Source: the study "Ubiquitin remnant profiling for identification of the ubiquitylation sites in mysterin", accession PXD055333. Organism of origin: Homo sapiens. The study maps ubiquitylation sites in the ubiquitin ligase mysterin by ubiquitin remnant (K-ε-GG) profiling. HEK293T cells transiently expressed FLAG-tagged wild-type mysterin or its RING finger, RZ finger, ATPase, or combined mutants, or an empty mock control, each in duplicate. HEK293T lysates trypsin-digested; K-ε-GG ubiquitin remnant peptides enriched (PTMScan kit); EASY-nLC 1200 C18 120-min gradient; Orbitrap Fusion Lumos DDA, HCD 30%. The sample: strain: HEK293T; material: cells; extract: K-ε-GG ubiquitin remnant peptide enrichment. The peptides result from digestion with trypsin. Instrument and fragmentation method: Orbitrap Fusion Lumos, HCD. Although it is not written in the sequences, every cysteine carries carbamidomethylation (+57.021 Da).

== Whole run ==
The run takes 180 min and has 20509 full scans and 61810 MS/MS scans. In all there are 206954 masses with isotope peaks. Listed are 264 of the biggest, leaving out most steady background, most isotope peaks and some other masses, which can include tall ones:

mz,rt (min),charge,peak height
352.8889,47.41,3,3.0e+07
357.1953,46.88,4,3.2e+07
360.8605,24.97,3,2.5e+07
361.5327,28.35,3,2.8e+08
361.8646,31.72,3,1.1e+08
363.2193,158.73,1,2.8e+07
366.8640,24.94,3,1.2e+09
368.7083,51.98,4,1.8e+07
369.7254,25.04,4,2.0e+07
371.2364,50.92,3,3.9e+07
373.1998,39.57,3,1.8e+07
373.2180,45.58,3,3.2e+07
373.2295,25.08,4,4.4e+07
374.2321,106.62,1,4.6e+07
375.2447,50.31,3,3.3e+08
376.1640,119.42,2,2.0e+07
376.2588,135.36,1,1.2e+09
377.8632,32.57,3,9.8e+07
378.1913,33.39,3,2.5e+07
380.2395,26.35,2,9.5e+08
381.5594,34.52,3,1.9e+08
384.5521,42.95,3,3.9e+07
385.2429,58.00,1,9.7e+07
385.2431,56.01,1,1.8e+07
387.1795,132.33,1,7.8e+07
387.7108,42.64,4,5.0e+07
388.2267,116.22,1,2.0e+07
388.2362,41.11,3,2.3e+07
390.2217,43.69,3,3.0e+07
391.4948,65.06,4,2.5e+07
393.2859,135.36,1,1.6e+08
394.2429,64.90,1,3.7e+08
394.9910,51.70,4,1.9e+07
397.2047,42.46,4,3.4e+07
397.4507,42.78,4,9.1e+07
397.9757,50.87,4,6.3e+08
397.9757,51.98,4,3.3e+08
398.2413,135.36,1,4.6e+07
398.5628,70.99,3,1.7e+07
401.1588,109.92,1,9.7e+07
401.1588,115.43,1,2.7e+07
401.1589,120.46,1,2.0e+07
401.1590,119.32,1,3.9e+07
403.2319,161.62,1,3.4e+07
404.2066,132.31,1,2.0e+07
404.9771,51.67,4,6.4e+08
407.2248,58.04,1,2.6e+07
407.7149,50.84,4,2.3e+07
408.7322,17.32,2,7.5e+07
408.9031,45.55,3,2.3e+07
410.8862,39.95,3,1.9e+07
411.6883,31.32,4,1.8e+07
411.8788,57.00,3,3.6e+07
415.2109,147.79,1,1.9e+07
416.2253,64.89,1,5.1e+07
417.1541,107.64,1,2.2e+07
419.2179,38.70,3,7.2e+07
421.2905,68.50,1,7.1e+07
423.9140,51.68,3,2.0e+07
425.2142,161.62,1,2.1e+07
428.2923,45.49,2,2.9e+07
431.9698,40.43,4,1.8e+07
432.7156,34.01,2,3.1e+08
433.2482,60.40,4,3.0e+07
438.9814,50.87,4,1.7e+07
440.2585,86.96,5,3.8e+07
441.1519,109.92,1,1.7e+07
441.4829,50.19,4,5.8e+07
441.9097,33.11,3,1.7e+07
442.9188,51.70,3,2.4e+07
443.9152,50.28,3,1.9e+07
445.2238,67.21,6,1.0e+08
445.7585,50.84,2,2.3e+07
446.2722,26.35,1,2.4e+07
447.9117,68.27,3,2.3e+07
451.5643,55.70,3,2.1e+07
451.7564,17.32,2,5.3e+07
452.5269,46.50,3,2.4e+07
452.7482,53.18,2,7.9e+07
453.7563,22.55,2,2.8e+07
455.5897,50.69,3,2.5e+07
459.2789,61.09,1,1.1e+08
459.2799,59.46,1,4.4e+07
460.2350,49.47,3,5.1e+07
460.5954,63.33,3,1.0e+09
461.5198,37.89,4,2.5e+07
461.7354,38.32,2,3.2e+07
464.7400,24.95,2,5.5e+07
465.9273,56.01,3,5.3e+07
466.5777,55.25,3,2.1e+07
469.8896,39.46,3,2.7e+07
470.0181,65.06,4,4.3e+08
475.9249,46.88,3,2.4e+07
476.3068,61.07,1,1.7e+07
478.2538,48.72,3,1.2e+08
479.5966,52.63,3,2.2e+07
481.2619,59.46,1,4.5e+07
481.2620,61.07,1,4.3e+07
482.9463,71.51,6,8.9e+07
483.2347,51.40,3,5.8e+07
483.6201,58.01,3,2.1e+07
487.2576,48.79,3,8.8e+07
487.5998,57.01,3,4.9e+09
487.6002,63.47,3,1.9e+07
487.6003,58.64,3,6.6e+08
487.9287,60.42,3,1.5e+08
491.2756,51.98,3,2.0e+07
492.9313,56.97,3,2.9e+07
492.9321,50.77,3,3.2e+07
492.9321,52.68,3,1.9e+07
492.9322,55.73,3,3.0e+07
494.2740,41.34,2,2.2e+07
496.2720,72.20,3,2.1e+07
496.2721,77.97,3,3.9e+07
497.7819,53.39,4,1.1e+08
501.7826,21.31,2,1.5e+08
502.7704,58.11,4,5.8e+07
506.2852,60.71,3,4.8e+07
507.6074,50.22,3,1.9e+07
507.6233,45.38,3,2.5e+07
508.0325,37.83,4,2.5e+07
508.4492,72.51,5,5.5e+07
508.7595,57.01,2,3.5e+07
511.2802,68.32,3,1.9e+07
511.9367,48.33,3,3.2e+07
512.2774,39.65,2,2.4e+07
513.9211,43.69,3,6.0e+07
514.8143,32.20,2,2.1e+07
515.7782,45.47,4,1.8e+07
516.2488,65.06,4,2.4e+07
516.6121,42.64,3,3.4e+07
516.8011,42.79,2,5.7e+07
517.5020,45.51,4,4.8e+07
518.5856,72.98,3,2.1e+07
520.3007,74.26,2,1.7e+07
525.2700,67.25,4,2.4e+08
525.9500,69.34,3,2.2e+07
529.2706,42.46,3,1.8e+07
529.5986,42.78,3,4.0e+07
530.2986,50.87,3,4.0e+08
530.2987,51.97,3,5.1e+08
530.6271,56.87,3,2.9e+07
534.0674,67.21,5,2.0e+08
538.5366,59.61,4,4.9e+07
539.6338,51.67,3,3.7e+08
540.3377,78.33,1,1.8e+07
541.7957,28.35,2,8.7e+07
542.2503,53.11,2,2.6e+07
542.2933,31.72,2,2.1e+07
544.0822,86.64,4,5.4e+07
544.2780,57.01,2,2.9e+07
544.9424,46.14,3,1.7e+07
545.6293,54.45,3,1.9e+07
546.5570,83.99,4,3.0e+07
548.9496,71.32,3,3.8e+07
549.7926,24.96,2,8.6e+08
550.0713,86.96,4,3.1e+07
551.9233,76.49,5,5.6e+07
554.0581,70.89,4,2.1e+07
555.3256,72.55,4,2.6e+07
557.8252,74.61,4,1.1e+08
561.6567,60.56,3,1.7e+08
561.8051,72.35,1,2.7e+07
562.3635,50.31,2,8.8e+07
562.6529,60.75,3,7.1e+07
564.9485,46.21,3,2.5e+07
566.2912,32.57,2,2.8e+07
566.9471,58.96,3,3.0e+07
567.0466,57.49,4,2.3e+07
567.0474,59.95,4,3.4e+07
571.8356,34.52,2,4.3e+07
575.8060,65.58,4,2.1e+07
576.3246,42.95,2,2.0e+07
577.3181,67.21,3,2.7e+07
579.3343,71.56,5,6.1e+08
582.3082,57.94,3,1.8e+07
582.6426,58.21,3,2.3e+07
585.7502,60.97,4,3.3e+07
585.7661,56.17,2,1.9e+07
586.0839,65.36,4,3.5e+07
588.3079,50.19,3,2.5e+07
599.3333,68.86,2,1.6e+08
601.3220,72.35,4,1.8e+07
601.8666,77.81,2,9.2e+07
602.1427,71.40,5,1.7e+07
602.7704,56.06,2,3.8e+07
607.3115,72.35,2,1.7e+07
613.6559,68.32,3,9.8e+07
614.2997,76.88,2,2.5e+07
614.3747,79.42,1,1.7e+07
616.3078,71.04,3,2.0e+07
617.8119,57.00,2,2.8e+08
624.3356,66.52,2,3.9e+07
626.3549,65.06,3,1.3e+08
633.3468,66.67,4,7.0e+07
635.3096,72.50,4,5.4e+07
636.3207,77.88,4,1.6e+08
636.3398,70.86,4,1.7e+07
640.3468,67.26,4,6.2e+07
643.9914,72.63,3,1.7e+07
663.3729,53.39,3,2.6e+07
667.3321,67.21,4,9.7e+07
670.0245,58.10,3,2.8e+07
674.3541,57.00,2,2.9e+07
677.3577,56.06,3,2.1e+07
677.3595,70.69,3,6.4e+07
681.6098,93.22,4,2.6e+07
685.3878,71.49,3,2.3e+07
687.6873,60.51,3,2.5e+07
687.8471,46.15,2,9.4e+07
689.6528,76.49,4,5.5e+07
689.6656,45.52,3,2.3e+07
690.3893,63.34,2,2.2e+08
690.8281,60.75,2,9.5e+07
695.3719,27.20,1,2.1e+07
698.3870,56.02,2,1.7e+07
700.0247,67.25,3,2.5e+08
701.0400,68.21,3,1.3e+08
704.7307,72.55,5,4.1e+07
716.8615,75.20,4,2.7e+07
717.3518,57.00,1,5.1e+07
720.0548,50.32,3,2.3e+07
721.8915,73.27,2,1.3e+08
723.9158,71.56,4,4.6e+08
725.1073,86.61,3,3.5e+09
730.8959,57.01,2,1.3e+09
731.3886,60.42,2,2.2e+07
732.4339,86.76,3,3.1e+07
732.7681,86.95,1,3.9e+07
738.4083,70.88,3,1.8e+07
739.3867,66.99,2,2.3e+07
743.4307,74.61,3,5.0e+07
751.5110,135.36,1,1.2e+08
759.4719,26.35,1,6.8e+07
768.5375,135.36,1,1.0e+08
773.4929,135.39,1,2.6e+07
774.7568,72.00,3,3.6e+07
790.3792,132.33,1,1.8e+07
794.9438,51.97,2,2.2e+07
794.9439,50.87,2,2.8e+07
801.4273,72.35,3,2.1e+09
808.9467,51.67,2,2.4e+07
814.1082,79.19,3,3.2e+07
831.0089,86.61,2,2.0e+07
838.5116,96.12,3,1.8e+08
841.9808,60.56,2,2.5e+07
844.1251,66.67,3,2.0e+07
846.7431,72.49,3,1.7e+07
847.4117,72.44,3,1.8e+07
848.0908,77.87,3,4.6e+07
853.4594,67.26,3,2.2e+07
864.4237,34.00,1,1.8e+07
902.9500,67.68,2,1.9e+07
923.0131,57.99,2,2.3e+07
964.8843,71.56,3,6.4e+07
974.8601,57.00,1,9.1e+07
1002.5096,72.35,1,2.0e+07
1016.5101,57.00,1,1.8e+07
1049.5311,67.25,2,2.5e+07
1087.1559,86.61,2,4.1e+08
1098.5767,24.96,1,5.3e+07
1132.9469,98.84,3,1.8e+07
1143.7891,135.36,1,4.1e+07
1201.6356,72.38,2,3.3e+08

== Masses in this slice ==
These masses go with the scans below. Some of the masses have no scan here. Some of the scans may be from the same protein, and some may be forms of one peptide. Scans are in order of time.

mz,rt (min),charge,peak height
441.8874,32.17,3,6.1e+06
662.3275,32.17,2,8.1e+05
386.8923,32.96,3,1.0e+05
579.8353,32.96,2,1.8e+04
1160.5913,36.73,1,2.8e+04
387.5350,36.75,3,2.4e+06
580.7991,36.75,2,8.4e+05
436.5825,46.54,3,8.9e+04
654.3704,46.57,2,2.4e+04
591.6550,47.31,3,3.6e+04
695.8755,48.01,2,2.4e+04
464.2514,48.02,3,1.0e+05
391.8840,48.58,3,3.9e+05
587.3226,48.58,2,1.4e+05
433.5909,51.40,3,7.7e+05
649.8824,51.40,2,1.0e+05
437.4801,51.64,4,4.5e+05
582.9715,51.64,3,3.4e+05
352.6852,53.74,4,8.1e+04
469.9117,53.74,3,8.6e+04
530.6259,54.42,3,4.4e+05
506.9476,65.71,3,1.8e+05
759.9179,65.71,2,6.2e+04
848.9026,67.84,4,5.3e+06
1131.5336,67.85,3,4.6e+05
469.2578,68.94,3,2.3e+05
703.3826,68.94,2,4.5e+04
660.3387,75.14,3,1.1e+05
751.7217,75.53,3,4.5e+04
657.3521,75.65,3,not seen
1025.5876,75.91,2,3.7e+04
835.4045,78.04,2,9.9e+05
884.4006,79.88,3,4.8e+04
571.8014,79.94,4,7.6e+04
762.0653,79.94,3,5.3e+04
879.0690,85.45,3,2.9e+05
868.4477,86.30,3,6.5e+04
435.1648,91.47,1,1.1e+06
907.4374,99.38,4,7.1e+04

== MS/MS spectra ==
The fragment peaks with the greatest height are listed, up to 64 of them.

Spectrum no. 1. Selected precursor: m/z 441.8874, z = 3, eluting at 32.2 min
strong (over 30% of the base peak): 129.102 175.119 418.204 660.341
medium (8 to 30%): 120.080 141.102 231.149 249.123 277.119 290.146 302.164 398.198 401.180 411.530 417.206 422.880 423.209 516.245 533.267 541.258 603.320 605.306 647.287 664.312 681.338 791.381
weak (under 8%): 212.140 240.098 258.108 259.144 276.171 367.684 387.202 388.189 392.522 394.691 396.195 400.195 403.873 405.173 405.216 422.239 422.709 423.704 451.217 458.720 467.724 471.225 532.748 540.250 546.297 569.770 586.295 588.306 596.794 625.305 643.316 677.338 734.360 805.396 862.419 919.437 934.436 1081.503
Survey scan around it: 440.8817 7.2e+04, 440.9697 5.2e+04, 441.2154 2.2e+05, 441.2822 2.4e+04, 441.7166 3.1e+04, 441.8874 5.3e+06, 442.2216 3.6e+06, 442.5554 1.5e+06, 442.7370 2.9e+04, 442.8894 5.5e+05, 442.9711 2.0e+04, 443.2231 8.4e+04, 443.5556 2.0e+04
Proposed peptide: KFEQMK(gg)QDR [0.99]
From: Polyadenylate-binding protein 1 (PABPC1, P11940)
Fragment assignments: F immonium = 120.080, y1 = 175.119, internal EQ-H2O = 240.098, internal FE-CO = 249.123, internal EQ = 258.108, b2-NH3 = 259.144, b2 = 276.171, internal FE = 277.119, y2 = 290.146, b3-H2O = 387.202, b3-NH3 = 388.189, y5^2 = 396.195, y3-H2O = 400.195, y3-NH3 = 401.180, internal FEQ = 405.173, b3 = 405.216, y3 = 418.204, y6-H2O^2 = 451.217, b4-NH3 = 516.245, b4 = 533.267, y4-NH3 = 643.316, b5-NH3 = 647.287, y4 = 660.341, b5 = 664.312, y5 = 791.381, y6 = 919.437

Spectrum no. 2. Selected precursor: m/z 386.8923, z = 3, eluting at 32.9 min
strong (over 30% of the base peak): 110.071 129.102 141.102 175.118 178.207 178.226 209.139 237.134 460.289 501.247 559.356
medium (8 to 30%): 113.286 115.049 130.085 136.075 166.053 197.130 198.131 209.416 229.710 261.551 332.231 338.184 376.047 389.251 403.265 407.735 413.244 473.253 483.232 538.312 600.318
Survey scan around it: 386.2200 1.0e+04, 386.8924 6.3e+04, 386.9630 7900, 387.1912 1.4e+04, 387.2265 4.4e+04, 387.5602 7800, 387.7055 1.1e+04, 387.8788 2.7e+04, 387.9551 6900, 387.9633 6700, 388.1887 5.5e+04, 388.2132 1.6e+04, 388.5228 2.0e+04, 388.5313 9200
Proposed peptide: HVTYVVAK(gg)K [0.99]
From: pre-rRNA 2'-O-ribose RNA methyltransferase FTSJ3 (FTSJ3, Q8IY81)
Fragment assignments: H immonium = 110.071, y1-H2O = 129.102, y1-NH3 = 130.085, Y immonium = 136.075, a2 = 209.139, b2 = 237.134, b3 = 338.184, y2 = 389.251, y3 = 460.289, a4 = 473.253, b4-H2O = 483.232, b4 = 501.247, y4 = 559.356, b5 = 600.318

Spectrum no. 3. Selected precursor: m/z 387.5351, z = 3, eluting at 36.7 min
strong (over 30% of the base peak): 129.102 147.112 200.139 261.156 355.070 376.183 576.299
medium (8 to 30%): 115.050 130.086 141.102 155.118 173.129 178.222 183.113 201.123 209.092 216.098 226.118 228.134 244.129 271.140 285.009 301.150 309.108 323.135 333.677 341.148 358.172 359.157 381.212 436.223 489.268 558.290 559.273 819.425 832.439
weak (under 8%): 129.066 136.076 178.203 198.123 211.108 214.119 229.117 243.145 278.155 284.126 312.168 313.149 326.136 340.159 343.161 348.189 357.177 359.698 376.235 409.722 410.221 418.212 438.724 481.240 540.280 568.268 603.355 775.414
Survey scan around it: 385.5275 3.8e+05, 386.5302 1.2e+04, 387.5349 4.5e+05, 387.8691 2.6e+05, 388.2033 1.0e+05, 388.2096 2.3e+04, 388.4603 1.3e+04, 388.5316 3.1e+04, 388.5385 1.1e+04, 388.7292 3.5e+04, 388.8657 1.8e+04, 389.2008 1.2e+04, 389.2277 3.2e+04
Proposed peptide: NLDK(gg)SIDNK [0.99]
From: Polyadenylate-binding protein 1 (PABPC1, P11940) (or a close relative)
Fragment assignments: y1-H2O = 129.102, y1-NH3 = 130.086, y1 = 147.112, internal SI-CO = 173.129, internal SI-H2O = 183.113, a2 = 200.139, internal SI = 201.123, b2-NH3 = 211.108, b2 = 228.134, internal LD = 229.117, y2-H2O = 243.145, y2-NH3 = 244.129, y2 = 261.156, b3-NH3 = 326.136, b3 = 343.161, y3-H2O = 358.172, y3-NH3 = 359.157, y3 = 376.183, y6^2 = 409.722, y4 = 489.268, y5-H2O = 558.290, y5-NH3 = 559.273, b4-NH3 = 568.268, y5 = 576.299

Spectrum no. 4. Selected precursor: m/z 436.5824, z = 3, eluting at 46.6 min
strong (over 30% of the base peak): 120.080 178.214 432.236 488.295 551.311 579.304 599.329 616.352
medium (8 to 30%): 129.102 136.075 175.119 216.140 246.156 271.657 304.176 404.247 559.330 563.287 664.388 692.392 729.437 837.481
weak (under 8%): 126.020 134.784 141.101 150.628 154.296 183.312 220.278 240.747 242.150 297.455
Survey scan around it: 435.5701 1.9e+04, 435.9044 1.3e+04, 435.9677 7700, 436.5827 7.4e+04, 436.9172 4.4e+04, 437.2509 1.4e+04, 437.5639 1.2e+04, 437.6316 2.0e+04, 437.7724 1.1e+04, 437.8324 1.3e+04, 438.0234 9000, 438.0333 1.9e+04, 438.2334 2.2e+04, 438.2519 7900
Proposed peptide: RFQFLQK(gg)AR [0.99]
From: pre-rRNA 2'-O-ribose RNA methyltransferase FTSJ3 (FTSJ3, Q8IY81)
Fragment assignments: F immonium = 120.080, y1 = 175.119, internal LQ = 242.150, y2 = 246.156, b2 = 304.176, b3 = 432.236, y3 = 488.295, a4 = 551.311, b4 = 579.304, y4-NH3 = 599.329, y4 = 616.352, a5 = 664.388, b5 = 692.392, y5 = 729.437

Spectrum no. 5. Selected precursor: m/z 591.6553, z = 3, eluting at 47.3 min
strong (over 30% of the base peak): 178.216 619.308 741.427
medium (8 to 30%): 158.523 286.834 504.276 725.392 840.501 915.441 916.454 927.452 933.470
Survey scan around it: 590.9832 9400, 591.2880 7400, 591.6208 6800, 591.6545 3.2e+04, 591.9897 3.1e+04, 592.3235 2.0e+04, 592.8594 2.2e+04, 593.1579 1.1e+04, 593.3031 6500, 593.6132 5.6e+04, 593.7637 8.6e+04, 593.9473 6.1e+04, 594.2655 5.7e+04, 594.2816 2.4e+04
Proposed peptide: K(gg)KAEAVVNTVDISER [0.50]; or KK(gg)AEAVVNTVDISER [0.35]
Positional isomers that this scan does not fully resolve.
From: pre-rRNA 2'-O-ribose RNA methyltransferase FTSJ3 (FTSJ3, Q8IY81)
Fragment assignments (best match): y4 = 504.276, y5 = 619.308, b6 = 741.427, b7 = 840.501, y8-NH3 = 916.454, y8 = 933.470

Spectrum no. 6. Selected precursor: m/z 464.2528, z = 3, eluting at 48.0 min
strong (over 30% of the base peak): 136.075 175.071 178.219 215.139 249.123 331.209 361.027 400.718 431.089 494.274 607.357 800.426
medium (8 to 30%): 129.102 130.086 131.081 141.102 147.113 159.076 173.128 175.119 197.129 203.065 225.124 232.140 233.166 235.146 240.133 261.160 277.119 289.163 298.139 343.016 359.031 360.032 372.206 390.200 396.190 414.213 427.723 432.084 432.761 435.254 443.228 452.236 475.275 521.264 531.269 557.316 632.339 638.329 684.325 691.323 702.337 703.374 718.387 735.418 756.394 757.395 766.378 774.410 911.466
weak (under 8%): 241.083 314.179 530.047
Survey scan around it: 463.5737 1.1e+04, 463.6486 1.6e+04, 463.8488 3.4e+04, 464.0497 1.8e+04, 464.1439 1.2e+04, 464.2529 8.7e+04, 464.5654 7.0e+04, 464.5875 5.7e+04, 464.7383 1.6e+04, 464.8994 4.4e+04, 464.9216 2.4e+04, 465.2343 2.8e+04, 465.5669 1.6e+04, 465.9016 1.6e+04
Proposed peptide: ELNGK(gg)QIYVGR [0.99]
From: Polyadenylate-binding protein 1 (PABPC1, P11940) (or a close relative)
Fragment assignments: Y immonium = 136.075, y1 = 175.119, a2 = 215.139, b2-H2O = 225.124, y2 = 232.140, y3-NH3 = 314.179, y3 = 331.209, b4-H2O = 396.190, internal NGK(gg) = 414.213, y4 = 494.274, y5 = 607.357, b5-H2O = 638.329, y6-NH3 = 718.387, y6 = 735.418, b6-H2O = 766.378

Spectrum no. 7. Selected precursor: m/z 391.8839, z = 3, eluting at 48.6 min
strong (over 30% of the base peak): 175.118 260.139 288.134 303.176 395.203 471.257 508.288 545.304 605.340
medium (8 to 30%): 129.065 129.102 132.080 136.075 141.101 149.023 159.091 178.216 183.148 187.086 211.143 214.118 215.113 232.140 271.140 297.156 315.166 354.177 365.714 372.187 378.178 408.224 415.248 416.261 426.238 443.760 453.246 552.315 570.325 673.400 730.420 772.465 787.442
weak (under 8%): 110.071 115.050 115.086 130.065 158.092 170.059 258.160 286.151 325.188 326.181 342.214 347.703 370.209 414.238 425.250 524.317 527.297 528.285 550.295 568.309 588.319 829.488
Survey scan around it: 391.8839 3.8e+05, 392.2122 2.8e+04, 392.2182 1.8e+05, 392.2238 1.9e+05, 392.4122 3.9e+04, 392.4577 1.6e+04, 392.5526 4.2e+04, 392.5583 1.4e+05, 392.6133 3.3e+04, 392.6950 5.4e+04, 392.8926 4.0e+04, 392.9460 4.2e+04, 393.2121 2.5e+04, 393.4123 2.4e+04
Proposed peptide: TWVK(gg)ELQR [0.99]
From: Ras-related protein Rab-5B (RAB5B, P61020)
Fragment assignments: y1-NH3 = 158.092, W immonium = 159.091, y1 = 175.118, a2 = 260.139, y2-NH3 = 286.151, b2 = 288.134, y2 = 303.176, y3 = 416.261, y6^2 = 443.760, internal VK(gg)E-H2O = 453.246, internal VK(gg)E = 471.257, y4-H2O = 527.297, y4 = 545.304, y5 = 787.442

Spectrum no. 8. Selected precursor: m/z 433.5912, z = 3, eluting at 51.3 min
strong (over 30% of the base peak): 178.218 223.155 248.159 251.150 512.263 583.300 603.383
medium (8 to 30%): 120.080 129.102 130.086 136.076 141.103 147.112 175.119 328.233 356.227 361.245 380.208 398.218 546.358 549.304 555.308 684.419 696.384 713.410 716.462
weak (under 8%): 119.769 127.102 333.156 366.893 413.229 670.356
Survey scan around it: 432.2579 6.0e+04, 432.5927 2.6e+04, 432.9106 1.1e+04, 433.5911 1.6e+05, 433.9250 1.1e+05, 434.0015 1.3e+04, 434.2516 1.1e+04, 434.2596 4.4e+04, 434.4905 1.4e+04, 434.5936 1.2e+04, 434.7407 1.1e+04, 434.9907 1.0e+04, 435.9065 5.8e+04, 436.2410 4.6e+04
Proposed peptide: HIFNAIK(gg)ITK [0.99]
From: Rab5 GDP/GTP exchange factor (RABGEF1, Q9UJ41)
Fragment assignments: F immonium = 120.080, y1-H2O = 129.102, y1-NH3 = 130.086, y1 = 147.112, a2 = 223.155, y2 = 248.159, b2 = 251.150, internal IK(gg)-CO = 328.233, internal FNA = 333.156, internal IK(gg) = 356.227, y3 = 361.245, b3-H2O = 380.208, b3 = 398.218, b4 = 512.263, a5 = 555.308, b5 = 583.300, y4 = 603.383, b6 = 696.384, y5 = 716.462

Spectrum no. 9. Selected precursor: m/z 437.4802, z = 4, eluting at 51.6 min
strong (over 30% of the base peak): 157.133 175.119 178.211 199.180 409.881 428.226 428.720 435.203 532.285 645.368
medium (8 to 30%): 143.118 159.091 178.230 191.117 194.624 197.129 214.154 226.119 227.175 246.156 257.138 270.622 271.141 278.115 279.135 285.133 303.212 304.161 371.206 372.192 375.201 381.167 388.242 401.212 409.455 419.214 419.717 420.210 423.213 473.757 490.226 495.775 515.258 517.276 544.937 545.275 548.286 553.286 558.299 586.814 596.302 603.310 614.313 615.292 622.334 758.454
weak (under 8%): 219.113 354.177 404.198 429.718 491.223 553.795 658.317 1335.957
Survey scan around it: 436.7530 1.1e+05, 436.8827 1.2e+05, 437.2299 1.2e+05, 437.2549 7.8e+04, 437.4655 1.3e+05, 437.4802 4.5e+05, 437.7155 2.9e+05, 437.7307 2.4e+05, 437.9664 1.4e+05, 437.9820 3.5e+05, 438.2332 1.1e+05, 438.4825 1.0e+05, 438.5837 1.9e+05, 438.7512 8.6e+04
Proposed peptide: AIEK(gg)MNGMLLNDRK [0.99]
From: Polyadenylate-binding protein 1 (PABPC1, P11940) (or a close relative)
Fragment assignments: a2 = 157.133, y2 = 303.212, y3-NH3 = 401.212, b7^2 = 429.718, y8^2 = 473.757, y4-NH3 = 515.258, y4 = 532.285, y10^2 = 596.302, y5 = 645.368, y6 = 758.454

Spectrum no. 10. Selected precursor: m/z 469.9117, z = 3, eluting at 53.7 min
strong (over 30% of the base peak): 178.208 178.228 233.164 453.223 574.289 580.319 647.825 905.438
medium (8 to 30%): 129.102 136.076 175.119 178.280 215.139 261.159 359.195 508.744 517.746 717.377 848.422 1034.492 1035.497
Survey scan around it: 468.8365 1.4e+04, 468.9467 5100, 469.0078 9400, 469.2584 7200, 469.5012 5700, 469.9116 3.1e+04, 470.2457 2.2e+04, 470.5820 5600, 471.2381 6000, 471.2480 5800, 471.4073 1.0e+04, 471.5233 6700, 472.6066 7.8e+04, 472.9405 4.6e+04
Proposed peptide: LFLEGMHYK(gg)R [0.99]
From: Rab5 GDP/GTP exchange factor (RABGEF1, Q9UJ41)
Fragment assignments: Y immonium = 136.076, y1 = 175.119, a2 = 233.164, b2 = 261.159, y4^2 = 359.195, y6^2 = 453.223, y7-H2O^2 = 508.744, y7^2 = 517.746, y8^2 = 574.289, y3 = 580.319, y9^2 = 647.825, y4 = 717.377, y5 = 848.422, y6 = 905.438, y7 = 1034.492, y7+i = 1035.497

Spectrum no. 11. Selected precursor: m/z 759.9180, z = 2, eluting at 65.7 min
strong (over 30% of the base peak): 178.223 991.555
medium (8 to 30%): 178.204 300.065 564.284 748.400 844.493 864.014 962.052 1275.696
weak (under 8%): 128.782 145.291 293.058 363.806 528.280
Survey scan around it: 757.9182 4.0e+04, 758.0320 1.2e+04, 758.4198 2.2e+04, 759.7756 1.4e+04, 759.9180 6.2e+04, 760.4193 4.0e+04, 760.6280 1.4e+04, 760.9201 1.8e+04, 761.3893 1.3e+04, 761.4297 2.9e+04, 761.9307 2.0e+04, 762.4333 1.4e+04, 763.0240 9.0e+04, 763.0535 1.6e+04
Proposed peptide: SGVGNIFIK(gg)NLDK [0.85]; or none of these [0.15]
From: Polyadenylate-binding protein 1 (PABPC1, P11940) (or a close relative)
Fragment assignments: b6 = 528.280, y6 = 844.493, y7 = 991.555, y10 = 1275.696

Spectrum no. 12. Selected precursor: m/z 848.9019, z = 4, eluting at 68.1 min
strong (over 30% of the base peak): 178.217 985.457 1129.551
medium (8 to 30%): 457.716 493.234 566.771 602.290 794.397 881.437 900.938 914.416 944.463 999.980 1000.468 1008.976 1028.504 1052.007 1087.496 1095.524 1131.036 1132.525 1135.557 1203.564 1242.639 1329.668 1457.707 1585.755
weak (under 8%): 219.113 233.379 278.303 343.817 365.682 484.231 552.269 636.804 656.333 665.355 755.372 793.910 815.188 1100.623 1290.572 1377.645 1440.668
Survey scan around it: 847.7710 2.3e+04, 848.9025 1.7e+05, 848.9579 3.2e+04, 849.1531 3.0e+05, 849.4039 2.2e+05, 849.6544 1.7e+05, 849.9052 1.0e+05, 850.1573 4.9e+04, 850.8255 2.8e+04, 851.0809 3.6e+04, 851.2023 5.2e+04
Proposed peptide: LQREEEEAFASSQSSQGAQSLTFSK(gg)FEEK [0.99]
From: Rab5 GDP/GTP exchange factor (RABGEF1, Q9UJ41)
Fragment assignments: internal AF = 219.113, b7^2 = 457.716, b8-H2O^2 = 484.231, b8^2 = 493.234, y4 = 552.269, b9^2 = 566.771, b10^2 = 602.290, b11-H2O^2 = 636.804, b5 = 656.333, y5 = 794.397, y6 = 881.437, y15^2 = 900.938, b7 = 914.416, y16^2 = 944.463, b8 = 985.457, y17-NH3^2 = 999.980, y7 = 1028.504, y18^2 = 1052.007, y19^2 = 1095.524, y8 = 1129.551, y20^2 = 1131.036, b9 = 1132.525, b10 = 1203.564, y9 = 1242.639, b11 = 1290.572, y10 = 1329.668, b12 = 1377.645, y11 = 1457.707, y13 = 1585.755

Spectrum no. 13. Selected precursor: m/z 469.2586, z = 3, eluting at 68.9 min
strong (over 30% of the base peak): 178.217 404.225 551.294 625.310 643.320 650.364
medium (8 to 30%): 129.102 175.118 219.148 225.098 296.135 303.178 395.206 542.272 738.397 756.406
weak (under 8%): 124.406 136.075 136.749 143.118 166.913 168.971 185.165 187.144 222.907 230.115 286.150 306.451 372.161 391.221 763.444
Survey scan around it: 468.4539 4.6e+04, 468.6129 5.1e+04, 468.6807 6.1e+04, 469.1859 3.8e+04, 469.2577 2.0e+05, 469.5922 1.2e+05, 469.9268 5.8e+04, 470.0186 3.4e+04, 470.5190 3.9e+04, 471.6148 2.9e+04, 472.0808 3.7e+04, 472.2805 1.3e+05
Proposed peptide: SHAVFTIVFTQR [0.99]
From: Kinesin-like protein KIF1C (KIF1C, O43896)
Fragment assignments: y1 = 175.118, b2 = 225.098, internal TQ = 230.115, y2-NH3 = 286.150, b3 = 296.135, y2 = 303.178, b4 = 395.206, y3 = 404.225, b5 = 542.272, y4 = 551.294, b6-H2O = 625.310, b6 = 643.320, y5 = 650.364, b7-H2O = 738.397, b7 = 756.406, y6 = 763.444

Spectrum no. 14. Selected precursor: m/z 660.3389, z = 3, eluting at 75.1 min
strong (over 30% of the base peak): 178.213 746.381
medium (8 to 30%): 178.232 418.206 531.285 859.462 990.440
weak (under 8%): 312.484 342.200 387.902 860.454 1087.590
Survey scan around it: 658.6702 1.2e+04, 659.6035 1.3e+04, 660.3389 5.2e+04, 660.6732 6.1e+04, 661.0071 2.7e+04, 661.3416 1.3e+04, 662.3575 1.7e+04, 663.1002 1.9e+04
Proposed peptide: QMYK(gg)NLDLLSQLNER [0.90]
From: Rab5 GDP/GTP exchange factor (RABGEF1, Q9UJ41)
Fragment assignments: internal LDL = 342.200, y3 = 418.206, y4 = 531.285, y6 = 746.381, y7 = 859.462, y13^2 = 860.454, b7-NH3 = 990.440, y9 = 1087.590

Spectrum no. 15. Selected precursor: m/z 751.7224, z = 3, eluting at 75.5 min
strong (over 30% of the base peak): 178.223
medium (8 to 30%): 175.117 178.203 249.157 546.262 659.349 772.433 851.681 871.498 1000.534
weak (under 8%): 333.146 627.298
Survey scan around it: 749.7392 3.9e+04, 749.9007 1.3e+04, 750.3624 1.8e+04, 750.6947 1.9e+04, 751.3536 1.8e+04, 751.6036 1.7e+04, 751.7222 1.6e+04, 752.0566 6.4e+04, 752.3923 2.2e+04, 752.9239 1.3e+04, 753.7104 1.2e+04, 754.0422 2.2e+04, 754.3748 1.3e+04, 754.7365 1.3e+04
Proposed peptide: YLQSEK(gg)GYAVEVLLEQNR [0.90]
From: Constitutive coactivator of peroxisome proliferator-activated receptor gamma (FAM120B, Q96EK7)
Fragment assignments: y1 = 175.117, a2 = 249.157, y4 = 546.262, y5 = 659.349, y6 = 772.433, y7 = 871.498, y8 = 1000.534

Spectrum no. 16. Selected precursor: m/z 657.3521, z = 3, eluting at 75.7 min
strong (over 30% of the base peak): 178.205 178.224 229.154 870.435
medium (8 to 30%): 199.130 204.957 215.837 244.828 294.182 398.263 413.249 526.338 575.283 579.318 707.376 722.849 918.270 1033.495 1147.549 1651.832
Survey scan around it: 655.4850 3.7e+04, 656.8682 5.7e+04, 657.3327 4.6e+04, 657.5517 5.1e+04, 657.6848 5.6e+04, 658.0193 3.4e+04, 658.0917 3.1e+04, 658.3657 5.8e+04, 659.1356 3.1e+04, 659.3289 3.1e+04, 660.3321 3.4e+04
Proposed peptide: LGIK(gg)PSINYYQVADFK [0.90]
From: Ribonuclease T2 (RNASET2, O00584)
Fragment assignments: y2 = 294.182, internal GIK(gg) = 413.249, b4 = 526.338, internal PSINY = 575.283, y5 = 579.318, y6 = 707.376, y12^2 = 722.849, y7 = 870.435, y8 = 1033.495, y9 = 1147.549

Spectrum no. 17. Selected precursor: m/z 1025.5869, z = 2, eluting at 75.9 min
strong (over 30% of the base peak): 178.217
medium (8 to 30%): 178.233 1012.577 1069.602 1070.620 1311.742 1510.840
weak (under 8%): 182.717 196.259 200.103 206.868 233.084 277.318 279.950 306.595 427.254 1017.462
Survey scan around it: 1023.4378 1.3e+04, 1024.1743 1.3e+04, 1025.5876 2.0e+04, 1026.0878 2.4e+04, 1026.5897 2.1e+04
Proposed peptide: ALLLEAQK(gg)GPVSLQEAIR [0.60]; or none of these [0.40]
From: Mitochondrial potassium channel (CCDC51, Q96ER9), if the peptide is right
Fragment assignments: internal LLEA = 427.254, y9 = 1012.577, y10 = 1069.602, y11 = 1311.742, y13 = 1510.840

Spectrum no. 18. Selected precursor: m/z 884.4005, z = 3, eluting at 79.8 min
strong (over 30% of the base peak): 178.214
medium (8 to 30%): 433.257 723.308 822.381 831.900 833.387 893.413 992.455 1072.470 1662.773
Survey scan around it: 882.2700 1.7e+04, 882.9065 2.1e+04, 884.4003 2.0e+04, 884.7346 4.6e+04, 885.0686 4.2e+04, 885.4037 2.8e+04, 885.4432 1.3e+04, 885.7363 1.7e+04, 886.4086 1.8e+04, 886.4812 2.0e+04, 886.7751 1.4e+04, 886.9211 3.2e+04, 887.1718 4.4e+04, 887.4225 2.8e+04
Proposed peptide: GFGFVCFSSPEEATK(gg)AVTEM(ox)NGR [0.90]
From: Polyadenylate-binding protein 1 (PABPC1, P11940) (or a close relative)
Fragment assignments: y6 = 723.308, y7 = 822.381, y8 = 893.413, y17^2 = 992.455, y18^2 = 1072.470, y14 = 1662.773

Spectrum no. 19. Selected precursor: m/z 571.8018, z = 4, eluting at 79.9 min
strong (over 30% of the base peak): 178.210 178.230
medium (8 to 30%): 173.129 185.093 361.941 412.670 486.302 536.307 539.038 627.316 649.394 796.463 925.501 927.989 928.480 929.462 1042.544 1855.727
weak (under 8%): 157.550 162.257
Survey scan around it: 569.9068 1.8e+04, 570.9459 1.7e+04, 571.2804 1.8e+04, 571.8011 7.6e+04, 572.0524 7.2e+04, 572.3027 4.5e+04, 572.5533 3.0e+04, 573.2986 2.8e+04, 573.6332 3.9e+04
Proposed peptide: QTSIETDRVSK(gg)EFIEFLK [0.90]
From: Rab5 GDP/GTP exchange factor (RABGEF1, Q9UJ41)
Fragment assignments: y4 = 536.307, y5 = 649.394, y6 = 796.463, y7 = 925.501, y14^2 = 927.989

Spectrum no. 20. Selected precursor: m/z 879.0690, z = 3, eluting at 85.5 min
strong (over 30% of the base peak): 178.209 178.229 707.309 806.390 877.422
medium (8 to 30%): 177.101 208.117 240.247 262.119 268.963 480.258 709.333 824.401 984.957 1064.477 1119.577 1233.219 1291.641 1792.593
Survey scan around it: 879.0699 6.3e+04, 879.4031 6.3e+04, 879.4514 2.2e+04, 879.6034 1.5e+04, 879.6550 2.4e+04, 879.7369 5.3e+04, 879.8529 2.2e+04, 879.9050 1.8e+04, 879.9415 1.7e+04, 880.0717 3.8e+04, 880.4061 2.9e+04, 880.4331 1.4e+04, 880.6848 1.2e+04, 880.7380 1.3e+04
Against scan 18, the neutral mass is about 15.99 Da lighter. Moved by the same mass, divided by the ion's charge: that scan's y6 to 707.309, y7 to 806.390, y8 to 877.422, y18^2 to 1064.477.
Proposed peptide: GFGFVCFSSPEEATK(gg)AVTEMNGR [0.90]
From: Polyadenylate-binding protein 1 (PABPC1, P11940) (or a close relative)
Fragment assignments: a2 = 177.101, b3 = 262.119, y6 = 707.309, y7 = 806.390, y8 = 877.422, y18^2 = 1064.477, y9 = 1119.577, y11 = 1291.641

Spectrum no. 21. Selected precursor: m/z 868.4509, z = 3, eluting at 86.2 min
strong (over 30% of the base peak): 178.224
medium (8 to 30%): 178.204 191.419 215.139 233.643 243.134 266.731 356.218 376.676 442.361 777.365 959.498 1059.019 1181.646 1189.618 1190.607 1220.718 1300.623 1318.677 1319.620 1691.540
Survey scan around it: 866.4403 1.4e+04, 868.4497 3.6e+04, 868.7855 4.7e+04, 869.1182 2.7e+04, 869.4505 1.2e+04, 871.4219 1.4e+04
Proposed peptide: ELLMAQGLSASALEGLK(gg)TEEGSVR [0.90]
From: Kinesin-like protein KIF1C (KIF1C, O43896)
Fragment assignments: a2 = 215.139, b2 = 243.134, b3 = 356.218, y18^2 = 959.498, y10 = 1189.618

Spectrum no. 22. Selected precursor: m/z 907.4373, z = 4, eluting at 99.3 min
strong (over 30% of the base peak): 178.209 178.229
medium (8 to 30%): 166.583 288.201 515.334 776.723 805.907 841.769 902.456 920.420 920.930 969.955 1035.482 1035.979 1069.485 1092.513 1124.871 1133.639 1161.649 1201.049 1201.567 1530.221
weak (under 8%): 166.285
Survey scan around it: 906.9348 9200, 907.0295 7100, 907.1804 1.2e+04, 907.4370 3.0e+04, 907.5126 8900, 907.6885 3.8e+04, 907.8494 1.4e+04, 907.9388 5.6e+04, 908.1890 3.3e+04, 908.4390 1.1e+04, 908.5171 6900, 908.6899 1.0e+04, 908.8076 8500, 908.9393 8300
Proposed peptide: AANPVDFLSK(gg)ASEIMVDDEELAQHPATTEDIR [0.60]; or none of these [0.40]
From: pre-rRNA 2'-O-ribose RNA methyltransferase FTSJ3 (FTSJ3, Q8IY81), if the peptide is right
Fragment assignments: y2 = 288.201, y8 = 902.456, y16^2 = 920.420, y17^2 = 969.955, y18^2 = 1035.482, y18^2+i = 1035.979, y26^2 = 1530.221

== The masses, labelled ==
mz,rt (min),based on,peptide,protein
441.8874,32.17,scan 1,KFEQMK(gg)QDR,PABPC1
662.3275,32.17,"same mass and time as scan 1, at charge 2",KFEQMK(gg)QDR,PABPC1
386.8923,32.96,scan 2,HVTYVVAK(gg)K,FTSJ3
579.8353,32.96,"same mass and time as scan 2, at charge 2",HVTYVVAK(gg)K,FTSJ3
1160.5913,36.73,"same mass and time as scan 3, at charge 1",NLDK(gg)SIDNK,PABPC1 (or a close relative)
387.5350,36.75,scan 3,NLDK(gg)SIDNK,PABPC1 (or a close relative)
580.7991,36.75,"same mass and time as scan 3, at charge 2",NLDK(gg)SIDNK,PABPC1 (or a close relative)
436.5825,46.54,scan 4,RFQFLQK(gg)AR,FTSJ3
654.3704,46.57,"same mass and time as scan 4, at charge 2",RFQFLQK(gg)AR,FTSJ3
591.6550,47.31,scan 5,K(gg)KAEAVVNTVDISER (site uncertain),FTSJ3
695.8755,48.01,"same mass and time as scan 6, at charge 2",ELNGK(gg)QIYVGR,PABPC1 (or a close relative)
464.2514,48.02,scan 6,ELNGK(gg)QIYVGR,PABPC1 (or a close relative)
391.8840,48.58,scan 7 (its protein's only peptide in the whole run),TWVK(gg)ELQR,RAB5B (rests on one peptide)
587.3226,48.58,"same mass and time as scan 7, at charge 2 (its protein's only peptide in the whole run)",TWVK(gg)ELQR,RAB5B (rests on one peptide)
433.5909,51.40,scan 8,HIFNAIK(gg)ITK,RABGEF1
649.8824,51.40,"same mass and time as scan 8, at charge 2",HIFNAIK(gg)ITK,RABGEF1
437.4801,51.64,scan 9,AIEK(gg)MNGMLLNDRK,PABPC1 (or a close relative)
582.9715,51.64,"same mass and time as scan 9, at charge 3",AIEK(gg)MNGMLLNDRK,PABPC1 (or a close relative)
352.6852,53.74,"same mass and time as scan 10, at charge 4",LFLEGMHYK(gg)R,RABGEF1
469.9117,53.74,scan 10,LFLEGMHYK(gg)R,RABGEF1
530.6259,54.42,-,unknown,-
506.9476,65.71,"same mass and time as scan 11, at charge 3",SGVGNIFIK(gg)NLDK,PABPC1 (or a close relative)
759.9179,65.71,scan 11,SGVGNIFIK(gg)NLDK,PABPC1 (or a close relative)
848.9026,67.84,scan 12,LQREEEEAFASSQSSQGAQSLTFSK(gg)FEEK,RABGEF1
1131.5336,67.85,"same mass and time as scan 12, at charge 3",LQREEEEAFASSQSSQGAQSLTFSK(gg)FEEK,RABGEF1
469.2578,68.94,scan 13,SHAVFTIVFTQR,KIF1C
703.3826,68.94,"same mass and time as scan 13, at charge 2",SHAVFTIVFTQR,KIF1C
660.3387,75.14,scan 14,QMYK(gg)NLDLLSQLNER,RABGEF1
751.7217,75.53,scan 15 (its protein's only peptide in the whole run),YLQSEK(gg)GYAVEVLLEQNR,FAM120B (rests on one peptide)
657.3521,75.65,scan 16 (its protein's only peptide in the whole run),LGIK(gg)PSINYYQVADFK,RNASET2 (rests on one peptide)
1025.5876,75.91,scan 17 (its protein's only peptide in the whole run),ALLLEAQK(gg)GPVSLQEAIR (uncertain),"CCDC51, if the peptide is right (rests on one peptide)"
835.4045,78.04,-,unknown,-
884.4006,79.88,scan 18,GFGFVCFSSPEEATK(gg)AVTEM(ox)NGR,PABPC1 (or a close relative)
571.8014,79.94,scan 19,QTSIETDRVSK(gg)EFIEFLK,RABGEF1
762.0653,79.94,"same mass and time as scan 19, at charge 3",QTSIETDRVSK(gg)EFIEFLK,RABGEF1
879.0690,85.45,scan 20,GFGFVCFSSPEEATK(gg)AVTEMNGR,PABPC1 (or a close relative)
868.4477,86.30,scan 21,ELLMAQGLSASALEGLK(gg)TEEGSVR,KIF1C
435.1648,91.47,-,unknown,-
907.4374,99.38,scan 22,AANPVDFLSK(gg)ASEIMVDDEELAQHPATTEDIR (uncertain),"FTSJ3, if the peptide is right"

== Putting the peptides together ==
- Scans 1, 3, 6, 9, 11, 18 and 20: 6 peptides of Polyadenylate-binding protein 1 (PABPC1, P11940). These scans cover residues 96-113, 154-167, 255-265, 279-287 and 334-356 of its 636 residues. 5 of the peptides could also come from a close relative.
- Scans 2, 4 and 5: 3 peptides of pre-rRNA 2'-O-ribose RNA methyltransferase FTSJ3 (FTSJ3, Q8IY81). These scans cover residues 38-46, 762-776 and 797-805 of its 847 residues. Scan 22 may belong here too.
- Scans 8, 10, 12, 14 and 19: 5 peptides of Rab5 GDP/GTP exchange factor (RABGEF1, Q9UJ41). These scans cover residues 61-89, 130-147, 162-171, 297-306 and 409-423 of its 491 residues.
- Scans 13 and 21: 2 peptides of Kinesin-like protein KIF1C (KIF1C, O43896). These scans cover residues 217-228 and 375-398 of its 1103 residues.